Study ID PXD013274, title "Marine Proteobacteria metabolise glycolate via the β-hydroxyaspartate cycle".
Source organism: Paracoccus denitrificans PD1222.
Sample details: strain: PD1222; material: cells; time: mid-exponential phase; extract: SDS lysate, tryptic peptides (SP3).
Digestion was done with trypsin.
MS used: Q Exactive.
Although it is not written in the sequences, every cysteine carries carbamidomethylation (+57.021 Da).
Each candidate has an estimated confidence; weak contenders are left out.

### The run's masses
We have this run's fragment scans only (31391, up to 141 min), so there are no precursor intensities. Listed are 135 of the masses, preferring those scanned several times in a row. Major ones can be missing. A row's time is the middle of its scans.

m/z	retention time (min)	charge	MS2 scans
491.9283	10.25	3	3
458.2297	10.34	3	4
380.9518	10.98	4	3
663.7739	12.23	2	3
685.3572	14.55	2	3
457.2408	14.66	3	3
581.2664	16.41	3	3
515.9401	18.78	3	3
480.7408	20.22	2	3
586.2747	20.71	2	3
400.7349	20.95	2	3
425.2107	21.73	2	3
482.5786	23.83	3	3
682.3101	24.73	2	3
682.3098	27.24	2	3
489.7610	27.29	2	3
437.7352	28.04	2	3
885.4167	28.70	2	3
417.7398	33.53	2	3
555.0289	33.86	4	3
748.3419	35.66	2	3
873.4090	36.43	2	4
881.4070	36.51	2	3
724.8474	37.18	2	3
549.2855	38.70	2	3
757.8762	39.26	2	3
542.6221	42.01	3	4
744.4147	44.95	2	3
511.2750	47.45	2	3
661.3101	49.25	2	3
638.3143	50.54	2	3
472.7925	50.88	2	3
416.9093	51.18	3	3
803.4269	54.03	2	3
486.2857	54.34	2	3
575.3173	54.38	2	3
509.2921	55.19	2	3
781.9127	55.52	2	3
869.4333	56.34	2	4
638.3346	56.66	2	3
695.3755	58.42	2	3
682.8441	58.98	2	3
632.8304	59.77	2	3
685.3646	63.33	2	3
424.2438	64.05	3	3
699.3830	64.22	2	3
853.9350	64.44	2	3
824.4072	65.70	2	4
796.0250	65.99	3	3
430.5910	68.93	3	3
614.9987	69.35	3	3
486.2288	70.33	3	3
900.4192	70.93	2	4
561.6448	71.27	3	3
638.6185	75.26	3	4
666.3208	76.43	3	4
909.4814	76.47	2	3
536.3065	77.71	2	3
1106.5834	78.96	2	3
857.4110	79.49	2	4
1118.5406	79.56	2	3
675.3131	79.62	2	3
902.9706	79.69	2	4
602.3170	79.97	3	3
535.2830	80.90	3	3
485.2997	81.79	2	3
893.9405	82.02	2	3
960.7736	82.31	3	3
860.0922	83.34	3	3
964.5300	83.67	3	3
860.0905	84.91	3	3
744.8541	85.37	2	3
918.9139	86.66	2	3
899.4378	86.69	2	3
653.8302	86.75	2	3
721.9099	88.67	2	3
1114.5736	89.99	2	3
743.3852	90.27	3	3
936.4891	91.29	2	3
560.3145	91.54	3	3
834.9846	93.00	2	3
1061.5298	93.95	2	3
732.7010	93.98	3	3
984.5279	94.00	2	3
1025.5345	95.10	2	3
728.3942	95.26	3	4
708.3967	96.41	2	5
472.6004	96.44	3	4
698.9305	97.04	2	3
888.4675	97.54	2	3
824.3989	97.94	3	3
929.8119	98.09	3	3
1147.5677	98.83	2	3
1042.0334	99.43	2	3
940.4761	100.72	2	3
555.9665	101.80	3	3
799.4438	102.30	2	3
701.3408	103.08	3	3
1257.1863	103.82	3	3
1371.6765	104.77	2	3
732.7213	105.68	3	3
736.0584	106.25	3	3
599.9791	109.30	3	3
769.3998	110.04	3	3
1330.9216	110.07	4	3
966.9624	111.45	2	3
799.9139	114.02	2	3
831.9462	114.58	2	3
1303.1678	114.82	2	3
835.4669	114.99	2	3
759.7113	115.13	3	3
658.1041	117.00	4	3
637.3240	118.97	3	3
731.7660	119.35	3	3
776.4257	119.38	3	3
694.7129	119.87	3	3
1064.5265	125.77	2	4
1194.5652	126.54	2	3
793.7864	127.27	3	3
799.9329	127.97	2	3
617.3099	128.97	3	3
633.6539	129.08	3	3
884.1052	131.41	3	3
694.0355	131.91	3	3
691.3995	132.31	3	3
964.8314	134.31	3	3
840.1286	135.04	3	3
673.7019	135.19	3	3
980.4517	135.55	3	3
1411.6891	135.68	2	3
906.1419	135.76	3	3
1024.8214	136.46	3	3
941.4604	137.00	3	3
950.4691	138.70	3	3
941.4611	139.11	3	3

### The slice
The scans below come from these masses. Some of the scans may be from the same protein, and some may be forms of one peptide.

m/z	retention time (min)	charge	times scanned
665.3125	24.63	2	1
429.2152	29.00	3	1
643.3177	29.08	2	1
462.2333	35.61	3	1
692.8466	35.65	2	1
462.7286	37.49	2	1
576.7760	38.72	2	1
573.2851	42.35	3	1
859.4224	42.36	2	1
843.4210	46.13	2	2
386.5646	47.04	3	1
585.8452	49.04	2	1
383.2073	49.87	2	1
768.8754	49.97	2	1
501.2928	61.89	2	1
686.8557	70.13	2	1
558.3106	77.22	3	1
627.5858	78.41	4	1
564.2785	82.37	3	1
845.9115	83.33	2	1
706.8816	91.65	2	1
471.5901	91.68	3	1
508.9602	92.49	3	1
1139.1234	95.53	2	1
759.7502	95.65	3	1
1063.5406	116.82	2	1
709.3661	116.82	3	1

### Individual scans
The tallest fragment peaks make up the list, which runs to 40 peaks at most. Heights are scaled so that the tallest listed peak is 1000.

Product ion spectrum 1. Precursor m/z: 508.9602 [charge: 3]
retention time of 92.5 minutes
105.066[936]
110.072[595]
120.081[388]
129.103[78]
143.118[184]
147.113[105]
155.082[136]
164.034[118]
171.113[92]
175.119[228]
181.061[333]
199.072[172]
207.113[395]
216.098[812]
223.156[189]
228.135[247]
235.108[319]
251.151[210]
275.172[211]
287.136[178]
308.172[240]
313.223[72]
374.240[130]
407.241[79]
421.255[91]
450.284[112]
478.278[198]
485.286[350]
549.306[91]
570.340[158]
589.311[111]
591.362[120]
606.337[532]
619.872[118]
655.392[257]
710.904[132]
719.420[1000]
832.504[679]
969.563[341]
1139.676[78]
First choice: SQAVGLHIIGNFLR (confidence 0.99)
From: Imidazole glycerol phosphate synthase subunit HisH (hisH, A1B385)
Assigned peaks: y1 (175.119) | y5 (606.337) | y6 (719.420) | y7 (832.504) | y8 (969.563) | y8++ (485.286) | y10 (1139.676) | y10++ (570.340) | y11++ (619.872) | y12++ (655.392) | b2 (216.098) | b3 (287.136) | y5-NH3 (589.311) | y13-NH3++ (710.904) | b2-NH3 (199.072) | int AV-CO (143.118) | int AV (171.113) | int LH-CO (223.156) | int AVG (228.135) | int LH (251.151) | int GLH (308.172) | int VGLH (407.241) | int GLHI (421.255) | imm. H (110.072) | imm. F (120.081)

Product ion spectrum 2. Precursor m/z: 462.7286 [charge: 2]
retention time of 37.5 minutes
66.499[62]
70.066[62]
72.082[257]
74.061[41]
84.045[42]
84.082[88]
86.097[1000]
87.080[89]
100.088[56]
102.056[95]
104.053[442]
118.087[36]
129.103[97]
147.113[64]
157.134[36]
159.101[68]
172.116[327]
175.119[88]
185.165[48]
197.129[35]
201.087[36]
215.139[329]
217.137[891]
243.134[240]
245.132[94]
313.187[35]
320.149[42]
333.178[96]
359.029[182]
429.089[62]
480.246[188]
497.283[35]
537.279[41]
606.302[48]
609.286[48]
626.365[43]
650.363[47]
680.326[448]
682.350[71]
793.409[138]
First choice: MIAEFGEK (confidence 0.99)
From: Arsenate reductase related protein (Pden_4041, A1B9B3)
Assigned peaks: y1 (147.113) | y3 (333.178) | y4 (480.246) | y5 (609.286) | y6 (680.326) | y7 (793.409) | b2 (245.132) | y1-H2O (129.103) | a2 (217.137) | int AE (201.087) | imm. E-H2O (84.045) | imm. K-NH3 (84.082) | imm. L/I (86.097) | imm. E (102.056) | imm. M (104.053)

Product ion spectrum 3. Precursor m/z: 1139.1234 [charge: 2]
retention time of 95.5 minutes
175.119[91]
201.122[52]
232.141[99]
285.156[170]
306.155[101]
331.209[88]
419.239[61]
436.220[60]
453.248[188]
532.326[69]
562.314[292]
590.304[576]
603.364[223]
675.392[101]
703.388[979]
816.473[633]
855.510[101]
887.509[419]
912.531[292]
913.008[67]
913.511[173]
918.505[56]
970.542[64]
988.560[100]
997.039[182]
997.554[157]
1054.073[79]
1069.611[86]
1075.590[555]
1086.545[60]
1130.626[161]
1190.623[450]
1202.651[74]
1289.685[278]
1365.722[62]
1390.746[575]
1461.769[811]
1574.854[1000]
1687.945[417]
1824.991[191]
First choice: VANPAHLLATVDYGGPVTAVVGR (confidence 0.99)
From: Imidazole glycerol phosphate synthase subunit HisH (hisH, A1B385)
Assigned peaks: y1 (175.119) | y2 (232.141) | y3 (331.209) | y9 (855.510) | y10 (912.531) | y11 (1075.590) | y12 (1190.623) | y13 (1289.685) | y14 (1390.746) | y15 (1461.769) | y16 (1574.854) | y17 (1687.945) | y18 (1824.991) | y18++ (913.008) | y20++ (997.039) | y21++ (1054.073) | b3 (285.156) | b5 (453.248) | b6 (590.304) | b7 (703.388) | b8 (816.473) | b9 (887.509) | b10 (988.560) | b12 (1202.651) | b13 (1365.722) | b5-NH3 (436.220) | b10-H2O (970.542) | b11-H2O (1069.611) | a6 (562.314) | a7 (675.392) | int TV (201.122) | int PAH (306.155) | int PAHL (419.239) | int PAHLL (532.326) | int PAHLLA (603.364)

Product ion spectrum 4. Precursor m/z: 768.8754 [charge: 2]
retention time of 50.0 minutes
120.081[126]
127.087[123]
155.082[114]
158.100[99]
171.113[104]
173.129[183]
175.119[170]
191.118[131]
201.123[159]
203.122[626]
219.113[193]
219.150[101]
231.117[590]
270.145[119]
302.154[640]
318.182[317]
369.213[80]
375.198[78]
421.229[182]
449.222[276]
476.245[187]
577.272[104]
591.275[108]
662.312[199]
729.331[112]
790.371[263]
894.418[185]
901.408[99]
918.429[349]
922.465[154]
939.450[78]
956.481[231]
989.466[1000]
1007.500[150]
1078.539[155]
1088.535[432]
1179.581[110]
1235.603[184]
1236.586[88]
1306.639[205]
First choice: MVAFVAQQADTAER (confidence 0.99)
From: ABC transporter related protein (Pden_2982, A1B6C1)
Assigned peaks: y1 (175.119) | y3 (375.198) | y4 (476.245) | y5 (591.275) | y6 (662.312) | y7 (790.371) | y8 (918.429) | y9 (989.466) | y10 (1088.535) | y11 (1235.603) | y12 (1306.639) | b2 (231.117) | b3 (302.154) | b4 (449.222) | y8-NH3 (901.408) | a2 (203.122) | a4 (421.229) | int VA (171.113) | int AF-CO (191.118) | int AF (219.113) | int VAF (318.182) | imm. F (120.081)

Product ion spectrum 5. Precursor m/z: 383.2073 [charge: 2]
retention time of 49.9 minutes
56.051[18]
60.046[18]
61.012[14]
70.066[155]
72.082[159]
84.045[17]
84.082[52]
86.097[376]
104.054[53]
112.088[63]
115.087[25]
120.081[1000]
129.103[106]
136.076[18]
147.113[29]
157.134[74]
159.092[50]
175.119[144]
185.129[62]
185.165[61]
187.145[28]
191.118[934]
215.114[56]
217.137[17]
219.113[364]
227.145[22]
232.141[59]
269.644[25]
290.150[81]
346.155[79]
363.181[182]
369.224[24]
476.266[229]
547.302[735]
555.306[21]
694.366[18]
First choice: AFALMGR (confidence 0.99)
From: Imidazole glycerol phosphate synthase subunit HisH (hisH, A1B385)
Assigned peaks: y1 (175.119) | y2 (232.141) | y3 (363.181) | y4 (476.266) | y5 (547.302) | y6 (694.366) | b2 (219.113) | b3 (290.150) | y2-NH3 (215.114) | y3-NH3 (346.155) | a2 (191.118) | int AL-CO (157.134) | int AL (185.129) | imm. L/I (86.097) | imm. M (104.054) | imm. R-NH3 (112.088) | imm. F (120.081)

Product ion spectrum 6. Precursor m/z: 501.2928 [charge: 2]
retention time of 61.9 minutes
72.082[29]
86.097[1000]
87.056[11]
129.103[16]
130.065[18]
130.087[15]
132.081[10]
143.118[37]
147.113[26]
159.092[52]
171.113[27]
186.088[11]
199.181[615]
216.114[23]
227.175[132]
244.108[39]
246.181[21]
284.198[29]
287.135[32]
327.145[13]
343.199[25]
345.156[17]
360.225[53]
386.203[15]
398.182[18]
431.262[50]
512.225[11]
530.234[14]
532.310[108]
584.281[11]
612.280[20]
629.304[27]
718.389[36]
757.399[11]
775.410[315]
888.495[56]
First choice: LLGWTANVK (confidence 0.99)
From: Arsenate reductase related protein (Pden_4041, A1B9B3)
Assigned peaks: y1 (147.113) | y2 (246.181) | y3 (360.225) | y4 (431.262) | y5 (532.310) | y6 (718.389) | y7 (775.410) | y8 (888.495) | b2 (227.175) | b3 (284.198) | y1-H2O (129.103) | y1-NH3 (130.087) | y3-NH3 (343.199) | y7-H2O (757.399) | a2 (199.181) | int LG-CO (143.118) | int LG (171.113) | int AN (186.088) | int GW-CO (216.114) | int GW (244.108) | int TAN (287.135) | int GWT-H2O (327.145) | int GWT (345.156) | int TANV (386.203) | imm. V (72.082) | imm. L/I (86.097) | imm. N (87.056) | imm. W (159.092)

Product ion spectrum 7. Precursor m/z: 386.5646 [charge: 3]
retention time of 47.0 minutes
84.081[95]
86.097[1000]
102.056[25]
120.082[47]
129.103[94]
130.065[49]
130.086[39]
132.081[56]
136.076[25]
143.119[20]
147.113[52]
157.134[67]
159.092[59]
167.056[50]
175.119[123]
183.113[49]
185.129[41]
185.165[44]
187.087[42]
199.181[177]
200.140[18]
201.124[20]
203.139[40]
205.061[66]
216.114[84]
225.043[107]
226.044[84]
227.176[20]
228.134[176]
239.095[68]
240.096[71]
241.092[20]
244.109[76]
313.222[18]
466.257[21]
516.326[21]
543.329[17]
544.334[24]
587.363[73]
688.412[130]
Relative to scan 6, the neutral mass is about 156.10 Da heavier. The peaks in common include scan 6's b2. Shifted by that mass: that scan's y3 to 516.326 (y4 here), y4 to 587.363 (y5 here), y5 to 688.412 (y6 here).
First choice: LLGWTANVKR (confidence 0.99)
From: Arsenate reductase related protein (Pden_4041, A1B9B3)
Assigned peaks: y1 (175.119) | y4 (516.326) | y5 (587.363) | y6 (688.412) | y8++ (466.257) | b2 (227.176) | a2 (199.181) | int GW-CO (216.114) | int GW (244.109) | imm. K-NH3 (84.081) | imm. L/I (86.097) | imm. W (159.092)

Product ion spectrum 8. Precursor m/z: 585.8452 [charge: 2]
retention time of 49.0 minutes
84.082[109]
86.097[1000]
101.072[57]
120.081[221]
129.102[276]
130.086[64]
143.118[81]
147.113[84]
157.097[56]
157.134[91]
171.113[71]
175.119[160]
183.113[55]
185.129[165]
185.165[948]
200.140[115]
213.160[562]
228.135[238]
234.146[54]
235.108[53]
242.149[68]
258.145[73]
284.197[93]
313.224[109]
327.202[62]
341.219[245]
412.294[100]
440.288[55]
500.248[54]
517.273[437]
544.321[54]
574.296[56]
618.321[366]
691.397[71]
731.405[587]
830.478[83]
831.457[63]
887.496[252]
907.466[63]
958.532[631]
First choice: LVAGVLTPSTGR (confidence 0.99)
From: ABC transporter related protein (Pden_2982, A1B6C1)
Assigned peaks: y1 (175.119) | y5 (517.273) | y6 (618.321) | y7 (731.405) | y8 (830.478) | y9 (887.496) | y10 (958.532) | b2 (213.160) | b3 (284.197) | b4 (341.219) | b5 (440.288) | y5-NH3 (500.248) | a2 (185.165) | a4 (313.224) | a5 (412.294) | int GV-CO (129.102) | int VA-CO (143.118) | int GV (157.097) | int VA (171.113) | int VAG (228.135) | int VAGV (327.202) | imm. L/I (86.097)

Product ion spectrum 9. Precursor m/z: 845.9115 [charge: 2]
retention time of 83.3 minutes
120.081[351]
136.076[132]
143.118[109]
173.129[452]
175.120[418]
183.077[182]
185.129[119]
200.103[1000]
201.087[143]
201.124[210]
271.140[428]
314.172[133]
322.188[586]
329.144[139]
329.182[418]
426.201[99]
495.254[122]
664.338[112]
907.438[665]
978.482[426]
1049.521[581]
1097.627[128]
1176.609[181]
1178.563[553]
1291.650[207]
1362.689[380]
First choice: AQAELEAAGWQVDFR (confidence 0.99)
From: Arsenate reductase related protein (Pden_4041, A1B9B3)
Assigned peaks: y1 (175.120) | y2 (322.188) | y5 (664.338) | y7 (907.438) | y8 (978.482) | y9 (1049.521) | y10 (1178.563) | y11 (1291.650) | b2 (200.103) | b3 (271.140) | b2-NH3 (183.077) | b5-H2O (495.254) | int AE (201.087) | int AEL (314.172) | int QAE (329.144) | imm. F (120.081)

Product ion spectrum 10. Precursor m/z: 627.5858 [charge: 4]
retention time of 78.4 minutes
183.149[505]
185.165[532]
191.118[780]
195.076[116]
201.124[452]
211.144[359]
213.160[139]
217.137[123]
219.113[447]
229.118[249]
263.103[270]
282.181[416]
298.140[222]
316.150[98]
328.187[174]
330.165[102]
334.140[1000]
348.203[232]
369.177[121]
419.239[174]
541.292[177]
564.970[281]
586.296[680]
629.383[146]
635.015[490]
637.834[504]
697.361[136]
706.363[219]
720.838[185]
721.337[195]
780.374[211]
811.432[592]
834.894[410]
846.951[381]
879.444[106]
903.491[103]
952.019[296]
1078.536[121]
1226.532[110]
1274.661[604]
First choice: AFDLSAPIAPLHPVAQVGHPEQGR (confidence 0.99)
From: Fumarylacetoacetate (FAA) hydrolase (Pden_0173, A1AYE5)
Assigned peaks: y5 (586.296) | y7 (780.374) | y8 (879.444) | y10 (1078.536) | y12 (1274.661) | y12++ (637.834) | y13++ (706.363) | y15++ (811.432) | y15+++ (541.292) | y16++ (846.951) | y16+++ (564.970) | y17++ (903.491) | y18++ (952.019) | y18+++ (635.015) | b2 (219.113) | b3 (334.140) | y13-H2O++ (697.361) | a2 (191.118) | int PI-CO (183.149) | int LS (201.124) | int PI (211.144) | int DL (229.118) | int FD (263.103) | int API (282.181) | int DLS-H2O (298.140) | int DLS (316.150) | int PLH (348.203) | int APLH (419.239)

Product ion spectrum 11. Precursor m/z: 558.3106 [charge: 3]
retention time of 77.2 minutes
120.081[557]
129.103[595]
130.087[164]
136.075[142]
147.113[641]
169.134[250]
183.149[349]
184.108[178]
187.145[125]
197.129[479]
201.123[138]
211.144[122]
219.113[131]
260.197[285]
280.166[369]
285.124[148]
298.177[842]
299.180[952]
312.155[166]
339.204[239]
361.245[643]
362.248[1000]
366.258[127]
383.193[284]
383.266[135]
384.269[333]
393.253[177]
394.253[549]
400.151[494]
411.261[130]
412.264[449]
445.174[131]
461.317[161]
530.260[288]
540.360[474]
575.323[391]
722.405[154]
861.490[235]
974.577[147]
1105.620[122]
First choice: AGTPLQMLSAKPSLMK (confidence 0.90)
From: Arsenate reductase related protein (Pden_4041, A1B9B3)
Assigned peaks: y1 (147.113) | y5 (575.323) | y8 (861.490) | y9 (974.577) | y10 (1105.620) | y13++ (722.405) | y1-H2O (129.103) | y1-NH3 (130.087)

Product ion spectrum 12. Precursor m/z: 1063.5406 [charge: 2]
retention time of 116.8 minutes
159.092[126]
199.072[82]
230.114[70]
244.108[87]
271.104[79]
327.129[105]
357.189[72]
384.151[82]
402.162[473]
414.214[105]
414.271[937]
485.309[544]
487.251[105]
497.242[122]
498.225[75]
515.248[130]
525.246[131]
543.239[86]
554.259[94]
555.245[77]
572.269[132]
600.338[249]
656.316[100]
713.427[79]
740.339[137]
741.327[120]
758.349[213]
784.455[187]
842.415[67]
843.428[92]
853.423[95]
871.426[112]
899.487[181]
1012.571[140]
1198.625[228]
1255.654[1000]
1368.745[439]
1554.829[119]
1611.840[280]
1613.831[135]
First choice: DTQGLGWIGGEIDAIDAPGLK (confidence 0.99)
From: Imidazole glycerol phosphate synthase subunit HisH (hisH, A1B385)
Assigned peaks: y4 (414.271) | y5 (485.309) | y6 (600.338) | y7 (713.427) | y8 (784.455) | y9 (899.487) | y10 (1012.571) | y12 (1198.625) | y13 (1255.654) | y14 (1368.745) | y15 (1554.829) | y16 (1611.840) | b4 (402.162) | b5 (515.248) | b6 (572.269) | b7 (758.349) | b8 (871.426) | b2-H2O (199.072) | b3-H2O (327.129) | b4-H2O (384.151) | b5-H2O (497.242) | b5-NH3 (498.225) | b6-H2O (554.259) | b6-NH3 (555.245) | b7-H2O (740.339) | b7-NH3 (741.327) | b8-H2O (853.423) | a5 (487.251) | int TQ (230.114) | int GW (244.108) | int GLGW (414.214) | imm. W (159.092)

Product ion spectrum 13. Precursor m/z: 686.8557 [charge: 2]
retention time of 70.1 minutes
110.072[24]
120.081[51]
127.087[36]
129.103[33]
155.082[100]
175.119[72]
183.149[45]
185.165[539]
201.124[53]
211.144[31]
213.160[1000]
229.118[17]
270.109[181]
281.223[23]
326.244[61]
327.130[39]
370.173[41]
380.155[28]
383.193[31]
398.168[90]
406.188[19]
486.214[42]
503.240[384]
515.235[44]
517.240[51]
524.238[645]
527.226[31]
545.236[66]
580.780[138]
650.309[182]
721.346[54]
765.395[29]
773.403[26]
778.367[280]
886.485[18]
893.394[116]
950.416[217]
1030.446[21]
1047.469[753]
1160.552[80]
First choice: IVLPGDGAFPACR (confidence 0.99)
From: Imidazole glycerol phosphate synthase subunit HisH (hisH, A1B385)
Assigned peaks: y1 (175.119) | y3 (406.188) | y4 (503.240) | y5 (650.309) | y6 (721.346) | y7 (778.367) | y8 (893.394) | y9 (950.416) | y10 (1047.469) | y10++ (524.238) | y11 (1160.552) | y11++ (580.780) | b2 (213.160) | b3 (326.244) | y4-NH3 (486.214) | y10-NH3 (1030.446) | y10-H2O++ (515.235) | a2 (185.165) | int PG-CO (127.087) | int PG (155.082) | int LP-CO (183.149) | int LP (211.144) | int PGD (270.109) | int PGDG (327.130) | int LPGD (383.193) | int PGDGA (398.168) | int PGDGAF (545.236) | imm. F (120.081)

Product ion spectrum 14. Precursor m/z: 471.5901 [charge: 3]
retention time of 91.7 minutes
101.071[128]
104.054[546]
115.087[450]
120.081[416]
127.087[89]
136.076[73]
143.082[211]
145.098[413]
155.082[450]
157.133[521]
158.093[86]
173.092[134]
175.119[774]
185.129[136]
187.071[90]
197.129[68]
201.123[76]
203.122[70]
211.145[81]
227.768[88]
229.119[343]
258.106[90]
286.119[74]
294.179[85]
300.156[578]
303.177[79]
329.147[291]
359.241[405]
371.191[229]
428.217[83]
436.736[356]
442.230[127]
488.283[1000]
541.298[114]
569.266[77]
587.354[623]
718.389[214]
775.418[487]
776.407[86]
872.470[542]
First choice: AALDAVPGMVEALR (confidence 0.99)
From: Imidazole glycerol phosphate synthase subunit HisH (hisH, A1B385)
Assigned peaks: y1 (175.119) | y3 (359.241) | y4 (488.283) | y5 (587.354) | y5++ (294.179) | y6 (718.389) | y7 (775.418) | y8 (872.470) | y8++ (436.736) | b2 (143.082) | b4 (371.191) | b5 (442.230) | b6 (541.298) | y1-NH3 (158.093) | a2 (115.087) | int PG-CO (127.087) | int PG (155.082) | int AL-CO (157.133) | int AL (185.129) | int DA (187.071) | int VP (197.129) | int LD-CO (201.123) | int LD (229.119) | int ALD (300.156) | imm. M (104.054)

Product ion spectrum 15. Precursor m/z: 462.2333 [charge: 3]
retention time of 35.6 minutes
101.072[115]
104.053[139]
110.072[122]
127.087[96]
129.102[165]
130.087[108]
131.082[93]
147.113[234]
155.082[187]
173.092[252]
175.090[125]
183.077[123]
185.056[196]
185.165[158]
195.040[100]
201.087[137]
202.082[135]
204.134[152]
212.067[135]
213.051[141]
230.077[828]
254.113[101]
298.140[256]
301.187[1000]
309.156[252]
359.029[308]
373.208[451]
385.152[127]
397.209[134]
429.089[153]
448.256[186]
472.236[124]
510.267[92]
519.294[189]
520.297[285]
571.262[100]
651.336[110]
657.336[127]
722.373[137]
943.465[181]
First choice: DNIVGTQFHPEK (confidence 0.99)
From: Imidazole glycerol phosphate synthase subunit HisH (hisH, A1B385)
Assigned peaks: y1 (147.113) | y3 (373.208) | y4 (510.267) | y5 (657.336) | y8 (943.465) | y8++ (472.236) | b2 (230.077) | y1-H2O (129.102) | y1-NH3 (130.087) | b2-H2O (212.067) | b2-NH3 (213.051) | a2 (202.082) | imm. Q (101.072) | imm. H (110.072)

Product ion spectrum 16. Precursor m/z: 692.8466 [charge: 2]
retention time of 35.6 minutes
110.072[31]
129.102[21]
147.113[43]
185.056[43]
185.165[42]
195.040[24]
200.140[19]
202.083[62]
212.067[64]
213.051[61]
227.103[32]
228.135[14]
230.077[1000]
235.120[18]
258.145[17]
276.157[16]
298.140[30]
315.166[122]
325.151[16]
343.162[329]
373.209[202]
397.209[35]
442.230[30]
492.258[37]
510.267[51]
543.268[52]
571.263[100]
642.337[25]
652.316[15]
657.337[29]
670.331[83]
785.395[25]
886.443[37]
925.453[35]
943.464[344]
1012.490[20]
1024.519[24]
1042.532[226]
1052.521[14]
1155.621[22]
Same neutral mass as scan 15, at another charge and at about the same time. Shared peaks include that scan's b2, y1, y3, y4, y5 and y8.
First choice: DNIVGTQFHPEK (confidence 0.99)
From: Imidazole glycerol phosphate synthase subunit HisH (hisH, A1B385)
Assigned peaks: y1 (147.113) | y2 (276.157) | y3 (373.209) | y4 (510.267) | y5 (657.337) | y6 (785.395) | y7 (886.443) | y8 (943.464) | y9 (1042.532) | y10 (1155.621) | b2 (230.077) | b3 (343.162) | b4 (442.230) | b9 (1012.490) | y1-H2O (129.102) | y2-H2O (258.145) | y4-H2O (492.258) | y8-H2O (925.453) | y9-H2O (1024.519) | b2-H2O (212.067) | b2-NH3 (213.051) | b3-H2O (325.151) | a2 (202.083) | a3 (315.166) | int NI-CO (200.140) | int PE (227.103) | int NI (228.135) | int HP (235.120) | imm. H (110.072)

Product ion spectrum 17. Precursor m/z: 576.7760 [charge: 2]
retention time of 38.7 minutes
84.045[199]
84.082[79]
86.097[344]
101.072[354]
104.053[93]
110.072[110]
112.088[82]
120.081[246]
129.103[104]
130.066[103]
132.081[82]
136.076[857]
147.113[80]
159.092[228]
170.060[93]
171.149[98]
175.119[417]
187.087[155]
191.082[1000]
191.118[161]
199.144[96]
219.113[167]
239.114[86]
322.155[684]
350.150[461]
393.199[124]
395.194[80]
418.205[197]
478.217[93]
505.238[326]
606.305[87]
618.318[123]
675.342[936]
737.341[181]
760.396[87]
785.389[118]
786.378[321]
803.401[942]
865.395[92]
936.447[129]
First choice: YWQGLSGGER (confidence 0.99)
From: ABC transporter related protein (Pden_2982, A1B6C1)
Assigned peaks: y1 (175.119) | y4 (418.205) | y5 (505.238) | y6 (618.318) | y7 (675.342) | y8 (803.401) | b2 (350.150) | y8-H2O (785.389) | y8-NH3 (786.378) | y8-H2O++ (393.199) | a2 (322.155) | imm. E-H2O (84.045) | imm. L/I (86.097) | imm. Q (101.072) | imm. R-NH3 (112.088) | imm. Y (136.076) | imm. W (159.092)

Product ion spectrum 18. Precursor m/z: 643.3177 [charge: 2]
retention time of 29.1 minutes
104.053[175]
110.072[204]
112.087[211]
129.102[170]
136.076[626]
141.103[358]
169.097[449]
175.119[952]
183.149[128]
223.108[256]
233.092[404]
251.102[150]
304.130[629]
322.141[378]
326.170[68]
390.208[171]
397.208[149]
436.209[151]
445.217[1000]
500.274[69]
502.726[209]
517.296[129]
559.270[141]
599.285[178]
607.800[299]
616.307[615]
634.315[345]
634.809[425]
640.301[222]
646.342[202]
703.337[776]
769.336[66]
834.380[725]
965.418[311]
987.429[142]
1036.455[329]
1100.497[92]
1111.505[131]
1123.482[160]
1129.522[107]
First choice: APLDQDEWRR (confidence 0.99)
From: Arsenate reductase related protein (Pden_4041, A1B9B3)
Assigned peaks: y1 (175.119) | y3 (517.296) | y4 (646.342) | y6++ (445.217) | y7++ (502.726) | y8++ (559.270) | y9++ (607.800) | b2 (169.097) | b4 (397.208) | b7 (769.336) | y3-NH3 (500.274) | y6-H2O++ (436.209) | y7-NH3 (987.429) | y9-NH3++ (599.285) | a2 (141.103) | precursor-H2O++ (634.315) | precursor-NH3++ (634.809) | int PLD (326.170) | imm. R-NH3 (112.087)

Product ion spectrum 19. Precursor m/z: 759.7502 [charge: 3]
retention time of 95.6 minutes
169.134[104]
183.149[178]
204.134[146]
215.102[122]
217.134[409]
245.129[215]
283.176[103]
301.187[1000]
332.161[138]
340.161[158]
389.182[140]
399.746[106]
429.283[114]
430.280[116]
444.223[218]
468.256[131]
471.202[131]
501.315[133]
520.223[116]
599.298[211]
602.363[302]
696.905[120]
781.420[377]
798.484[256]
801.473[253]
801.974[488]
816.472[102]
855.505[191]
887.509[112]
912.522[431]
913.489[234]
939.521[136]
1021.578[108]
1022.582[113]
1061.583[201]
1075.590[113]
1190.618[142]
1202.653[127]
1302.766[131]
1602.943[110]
Same neutral mass as scan 3, in a different charge state and at about the same time. The peaks in common include scan 3's b8, b9, b12, y9, y10, y11 and y12.
First choice: VANPAHLLATVDYGGPVTAVVGR (confidence 0.90)
From: Imidazole glycerol phosphate synthase subunit HisH (hisH, A1B385)
Assigned peaks: y4 (430.280) | y5 (501.315) | y6 (602.363) | y8 (798.484) | y8++ (399.746) | y9 (855.505) | y10 (912.522) | y11 (1075.590) | y12 (1190.618) | b8 (816.472) | b9 (887.509) | b12 (1202.653) | y19-H2O++ (939.521)
Probable co-eluting peptide: VDVKPGNAMPFSGMPIGTIVHNVELKPGK, 4+, precursor 758.91. Ions: y2 (204.134) | b2 (215.102) | y3 (301.187) | y4 (429.283) | b8 (781.420) | y9 (1021.578)

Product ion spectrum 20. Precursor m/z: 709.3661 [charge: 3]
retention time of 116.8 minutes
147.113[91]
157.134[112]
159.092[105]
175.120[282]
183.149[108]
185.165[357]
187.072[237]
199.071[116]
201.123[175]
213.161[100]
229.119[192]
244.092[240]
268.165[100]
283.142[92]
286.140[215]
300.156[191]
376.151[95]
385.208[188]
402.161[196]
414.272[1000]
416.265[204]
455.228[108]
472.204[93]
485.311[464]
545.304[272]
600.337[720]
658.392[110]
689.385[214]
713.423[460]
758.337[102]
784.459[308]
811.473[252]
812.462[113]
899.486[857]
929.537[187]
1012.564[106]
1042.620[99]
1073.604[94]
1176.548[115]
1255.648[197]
The same neutral mass as scan 12, in a different charge state and at about the same time. Shared peaks include scan 12's y4, y5, y6, y7, y8, y9, y10 and y13.
First choice: DTQGLGWIGGEIDAIDAPGLK (confidence 0.99)
From: Imidazole glycerol phosphate synthase subunit HisH (hisH, A1B385)
Assigned peaks: y1 (147.113) | y4 (414.272) | y5 (485.311) | y6 (600.337) | y7 (713.423) | y8 (784.459) | y9 (899.486) | y10 (1012.564) | y13 (1255.648) | b4 (402.161) | b7 (758.337) | b2-H2O (199.071) | int GE (187.072) | int ID-CO (201.123) | int ID (229.119) | int GGE (244.092) | int PGL (268.165) | int GEI (300.156) | imm. W (159.092)

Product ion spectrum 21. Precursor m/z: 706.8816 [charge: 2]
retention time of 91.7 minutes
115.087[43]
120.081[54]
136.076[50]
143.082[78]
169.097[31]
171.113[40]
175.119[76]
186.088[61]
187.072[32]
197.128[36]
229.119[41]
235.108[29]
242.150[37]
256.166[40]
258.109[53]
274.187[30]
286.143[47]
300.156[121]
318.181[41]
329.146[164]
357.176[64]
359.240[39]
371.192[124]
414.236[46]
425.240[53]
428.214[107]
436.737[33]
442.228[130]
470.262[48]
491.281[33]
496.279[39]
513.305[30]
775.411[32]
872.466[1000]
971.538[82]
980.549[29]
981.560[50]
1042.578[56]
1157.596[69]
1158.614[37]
Same neutral mass as scan 14, in a different charge state and at about the same time. Recurring here: scan 14's b2, b4, b5, y1, y3, y7, y8 and y8++.
First choice: AALDAVPGMVEALR (confidence 0.99)
From: Imidazole glycerol phosphate synthase subunit HisH (hisH, A1B385)
Assigned peaks: y1 (175.119) | y3 (359.240) | y7 (775.411) | y8 (872.466) | y8++ (436.737) | y9 (971.538) | y10 (1042.578) | y11 (1157.596) | b2 (143.082) | b3 (256.166) | b4 (371.192) | b5 (442.228) | a2 (115.087) | a5 (414.236) | int AV (171.113) | int DA (187.072) | int VP (197.128) | int LD (229.119) | int ALD (300.156)

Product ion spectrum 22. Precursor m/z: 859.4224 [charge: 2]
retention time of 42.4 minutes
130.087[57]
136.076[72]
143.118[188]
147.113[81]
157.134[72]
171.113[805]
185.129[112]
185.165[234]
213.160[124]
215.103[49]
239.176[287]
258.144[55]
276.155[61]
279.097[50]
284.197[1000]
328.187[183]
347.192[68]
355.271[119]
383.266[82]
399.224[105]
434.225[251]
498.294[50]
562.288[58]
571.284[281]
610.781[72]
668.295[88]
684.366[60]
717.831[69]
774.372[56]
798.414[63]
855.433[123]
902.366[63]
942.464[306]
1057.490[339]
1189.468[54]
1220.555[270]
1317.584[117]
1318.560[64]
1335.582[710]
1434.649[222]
First choice: VALVDYDSGNLHSAEK (confidence 0.99)
From: Imidazole glycerol phosphate synthase subunit HisH (hisH, A1B385)
Assigned peaks: y1 (147.113) | y2 (276.155) | y3 (347.192) | y4 (434.225) | y5 (571.284) | y6 (684.366) | y7 (798.414) | y8 (855.433) | y9 (942.464) | y10 (1057.490) | y11 (1220.555) | y11++ (610.781) | y12 (1335.582) | y12++ (668.295) | y13 (1434.649) | y13++ (717.831) | y14++ (774.372) | b2 (171.113) | b3 (284.197) | b4 (383.266) | b5 (498.294) | y1-NH3 (130.087) | y2-H2O (258.144) | y12-NH3 (1318.560) | a2 (143.118) | a4 (355.271) | int AL-CO (157.134) | int AL (185.129) | int LV-CO (185.165) | int LV (213.160) | int VD (215.103) | int DY (279.097) | int LVD (328.187) | int ALVD (399.224) | imm. Y (136.076)

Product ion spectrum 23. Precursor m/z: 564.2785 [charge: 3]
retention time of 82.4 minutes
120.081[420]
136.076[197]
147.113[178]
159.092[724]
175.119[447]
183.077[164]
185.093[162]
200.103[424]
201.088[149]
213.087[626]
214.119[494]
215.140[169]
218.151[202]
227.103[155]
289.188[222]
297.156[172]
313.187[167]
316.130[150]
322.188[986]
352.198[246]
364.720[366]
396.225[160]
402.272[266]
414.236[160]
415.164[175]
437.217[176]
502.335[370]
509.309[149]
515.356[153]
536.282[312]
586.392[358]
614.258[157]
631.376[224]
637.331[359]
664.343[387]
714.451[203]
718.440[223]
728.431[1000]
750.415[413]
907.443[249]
The same neutral mass as scan 9, in a different charge state. Recurring here: scan 9's b2, y1, y2, y5 and y7.
First choice: AQAELEAAGWQVDFR (confidence 0.99)
From: Arsenate reductase related protein (Pden_4041, A1B9B3)
Assigned peaks: y1 (175.119) | y2 (322.188) | y3 (437.217) | y4 (536.282) | y5 (664.343) | y7 (907.443) | b2 (200.103) | b2-NH3 (183.077) | imm. F (120.081) | imm. W (159.092)
Probable co-eluting peptide: LTHVADLPDPETLIR, 3+, precursor 563.98. Ions: b2 (215.140) | b3 (352.198) | y4 (502.335) | y5 (631.376) | b6 (637.331) | y6 (728.431) | b7 (750.415)

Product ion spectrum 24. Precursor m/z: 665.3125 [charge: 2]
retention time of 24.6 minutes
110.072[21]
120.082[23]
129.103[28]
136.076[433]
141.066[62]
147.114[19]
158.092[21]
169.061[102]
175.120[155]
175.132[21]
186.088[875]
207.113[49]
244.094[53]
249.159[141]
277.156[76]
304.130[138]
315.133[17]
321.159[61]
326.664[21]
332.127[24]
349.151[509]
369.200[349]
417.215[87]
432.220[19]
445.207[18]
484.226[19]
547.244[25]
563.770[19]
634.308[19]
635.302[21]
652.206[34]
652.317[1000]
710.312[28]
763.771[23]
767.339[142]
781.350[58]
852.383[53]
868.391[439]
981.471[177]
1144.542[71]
First choice: ANYLTDPADGHR (confidence 0.99)
From: ABC transporter related protein (Pden_2982, A1B6C1)
Assigned peaks: y1 (175.120) | y3 (369.200) | y4 (484.226) | y6 (652.317) | y6++ (326.664) | y7 (767.339) | y8 (868.391) | y9 (981.471) | y10 (1144.542) | b2 (186.088) | b3 (349.151) | y6-H2O (634.308) | y10-H2O++ (563.770) | b2-NH3 (169.061) | b3-NH3 (332.127) | b4-NH3 (445.207) | a2 (158.092) | a3 (321.159) | int ADG (244.094) | int YL-CO (249.159) | int YL (277.156) | imm. H (110.072) | imm. Y (136.076)

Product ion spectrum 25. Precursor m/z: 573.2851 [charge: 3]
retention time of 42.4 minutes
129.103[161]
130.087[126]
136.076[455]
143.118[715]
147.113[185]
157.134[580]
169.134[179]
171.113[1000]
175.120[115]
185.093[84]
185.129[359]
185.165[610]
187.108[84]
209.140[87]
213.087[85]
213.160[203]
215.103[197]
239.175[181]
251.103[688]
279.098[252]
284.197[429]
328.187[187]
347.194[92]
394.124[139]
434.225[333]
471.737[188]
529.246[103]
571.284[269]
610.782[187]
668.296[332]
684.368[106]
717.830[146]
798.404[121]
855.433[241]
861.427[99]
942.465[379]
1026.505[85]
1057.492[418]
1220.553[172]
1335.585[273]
The same neutral mass as scan 22, in a different charge state and at about the same time. The peaks in common include scan 22's y8, y9, y10, y11, y11++, y12, y12++ and y13++.
First choice: VALVDYDSGNLHSAEK (confidence 0.99)
From: Imidazole glycerol phosphate synthase subunit HisH (hisH, A1B385)
Assigned peaks: y1 (147.113) | y3 (347.194) | y4 (434.225) | y5 (571.284) | y6 (684.368) | y7 (798.404) | y8 (855.433) | y9 (942.465) | y9++ (471.737) | y10 (1057.492) | y10++ (529.246) | y11 (1220.553) | y11++ (610.782) | y12 (1335.585) | y12++ (668.296) | y13++ (717.830) | b2 (171.113) | b3 (284.197) | y1-H2O (129.103) | y1-NH3 (130.087) | a2 (143.118) | int AL-CO (157.134) | int AL (185.129) | int LV-CO (185.165) | int VD-CO (187.108) | int LV (213.160) | int VD (215.103) | int DY-CO (251.103) | int DY (279.098) | int LVD (328.187) | int DYD (394.124) | imm. Y (136.076)

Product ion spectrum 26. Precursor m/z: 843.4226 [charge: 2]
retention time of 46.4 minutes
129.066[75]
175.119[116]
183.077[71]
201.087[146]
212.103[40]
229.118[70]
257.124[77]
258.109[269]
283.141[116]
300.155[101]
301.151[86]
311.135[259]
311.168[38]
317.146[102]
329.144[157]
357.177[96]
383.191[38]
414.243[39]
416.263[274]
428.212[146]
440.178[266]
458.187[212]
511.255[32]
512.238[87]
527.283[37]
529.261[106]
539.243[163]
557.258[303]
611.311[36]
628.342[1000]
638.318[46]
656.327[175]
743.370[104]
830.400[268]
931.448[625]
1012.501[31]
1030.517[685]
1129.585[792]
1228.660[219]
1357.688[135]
First choice: EAGAEVVVTSDPDAVAR (confidence 0.99)
From: Imidazole glycerol phosphate synthase subunit HisH (hisH, A1B385)
Assigned peaks: y1 (175.119) | y4 (416.263) | y6 (628.342) | y7 (743.370) | y8 (830.400) | y9 (931.448) | y10 (1030.517) | y11 (1129.585) | y12 (1228.660) | y13 (1357.688) | b2 (201.087) | b3 (258.109) | b4 (329.144) | b5 (458.187) | b6 (557.258) | b7 (656.327) | y6-NH3 (611.311) | y10-H2O (1012.501) | b2-H2O (183.077) | b4-H2O (311.135) | b5-H2O (440.178) | b6-H2O (539.243) | b7-H2O (638.318) | a4 (301.151) | a6 (529.261) | int AG (129.066) | int EV (229.118) | int AEV (300.155) | int GAEV (357.177) | int PDAV (383.191)

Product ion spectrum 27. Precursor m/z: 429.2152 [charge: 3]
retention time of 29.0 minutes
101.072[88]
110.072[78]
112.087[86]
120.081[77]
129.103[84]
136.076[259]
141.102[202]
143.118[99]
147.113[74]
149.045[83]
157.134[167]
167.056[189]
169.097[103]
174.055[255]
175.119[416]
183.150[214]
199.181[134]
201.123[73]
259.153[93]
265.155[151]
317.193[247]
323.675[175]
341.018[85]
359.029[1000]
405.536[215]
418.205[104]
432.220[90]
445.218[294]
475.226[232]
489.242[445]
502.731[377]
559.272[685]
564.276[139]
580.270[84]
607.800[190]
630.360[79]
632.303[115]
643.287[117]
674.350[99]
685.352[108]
The same neutral mass as scan 18, at another charge and at about the same time. The peaks in common include that scan's b2, y1, y6++, y7++, y8++ and y9++.
First choice: APLDQDEWRR (confidence 0.99)
From: Arsenate reductase related protein (Pden_4041, A1B9B3)
Assigned peaks: y1 (175.119) | y3++ (259.153) | y4++ (323.675) | y6++ (445.218) | y7++ (502.731) | y8++ (559.272) | y9++ (607.800) | y9+++ (405.536) | b2 (169.097) | a2 (141.102) | imm. Q (101.072) | imm. R-NH3 (112.087)
Probable co-eluting peptide: DKLEAAGLGDAAR, 3+, precursor 429.56. Ions: y3 (317.193) | y4 (432.220) | y5 (489.242) | b7 (685.352)

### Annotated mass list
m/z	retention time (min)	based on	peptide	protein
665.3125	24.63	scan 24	ANYLTDPADGHR	ABC transporter related protein (A1B6C1)
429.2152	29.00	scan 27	APLDQDEWRR	Arsenate reductase related protein (A1B9B3)
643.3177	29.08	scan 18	APLDQDEWRR	Arsenate reductase related protein (A1B9B3)
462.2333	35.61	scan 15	DNIVGTQFHPEK	hisH
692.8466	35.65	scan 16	DNIVGTQFHPEK	hisH
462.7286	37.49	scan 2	MIAEFGEK	Arsenate reductase related protein (A1B9B3)
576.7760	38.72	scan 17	YWQGLSGGER	ABC transporter related protein (A1B6C1)
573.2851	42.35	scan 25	VALVDYDSGNLHSAEK	hisH
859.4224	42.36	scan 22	VALVDYDSGNLHSAEK	hisH
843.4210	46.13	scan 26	EAGAEVVVTSDPDAVAR	hisH
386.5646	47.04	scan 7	LLGWTANVKR	Arsenate reductase related protein (A1B9B3)
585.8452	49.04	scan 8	LVAGVLTPSTGR	ABC transporter related protein (A1B6C1)
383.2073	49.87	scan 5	AFALMGR	hisH
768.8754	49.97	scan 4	MVAFVAQQADTAER	ABC transporter related protein (A1B6C1)
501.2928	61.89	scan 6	LLGWTANVK	Arsenate reductase related protein (A1B9B3)
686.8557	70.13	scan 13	IVLPGDGAFPACR	hisH
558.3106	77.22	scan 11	AGTPLQMLSAKPSLMK	Arsenate reductase related protein (A1B9B3)
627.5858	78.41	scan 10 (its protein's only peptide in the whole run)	AFDLSAPIAPLHPVAQVGHPEQGR	Fumarylacetoacetate (FAA) hydrolase (A1AYE5) (rests on one peptide)
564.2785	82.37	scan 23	AQAELEAAGWQVDFR	Arsenate reductase related protein (A1B9B3)
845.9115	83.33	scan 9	AQAELEAAGWQVDFR	Arsenate reductase related protein (A1B9B3)
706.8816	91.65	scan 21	AALDAVPGMVEALR	hisH
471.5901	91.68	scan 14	AALDAVPGMVEALR	hisH
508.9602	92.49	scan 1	SQAVGLHIIGNFLR	hisH
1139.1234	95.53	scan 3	VANPAHLLATVDYGGPVTAVVGR	hisH
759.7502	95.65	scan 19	VANPAHLLATVDYGGPVTAVVGR	hisH
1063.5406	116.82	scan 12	DTQGLGWIGGEIDAIDAPGLK	hisH
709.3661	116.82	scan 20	DTQGLGWIGGEIDAIDAPGLK	hisH

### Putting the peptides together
- Scans 1, 3, 5, 12, 13, 14, 15, 16, 19, 20, 21, 22, 25 and 26: 9 peptides of Imidazole glycerol phosphate synthase subunit HisH (hisH, A1B385). These scans cover residues 3-42, 46-72, 101-121 and 158-206 of its 209 residues.
- Scans 2, 6, 7, 9, 11, 18, 23 and 27: 6 peptides of Arsenate reductase related protein (Pden_4041, A1B9B3). These scans cover residues 13-27, 32-49, 67-82 and 93-102 of its 108 residues.
- Scans 4, 8, 17 and 24: 4 peptides of ABC transporter related protein (Pden_2982, A1B6C1). These scans cover residues 46-57, 76-89, 134-143 and 234-245 of its 254 residues.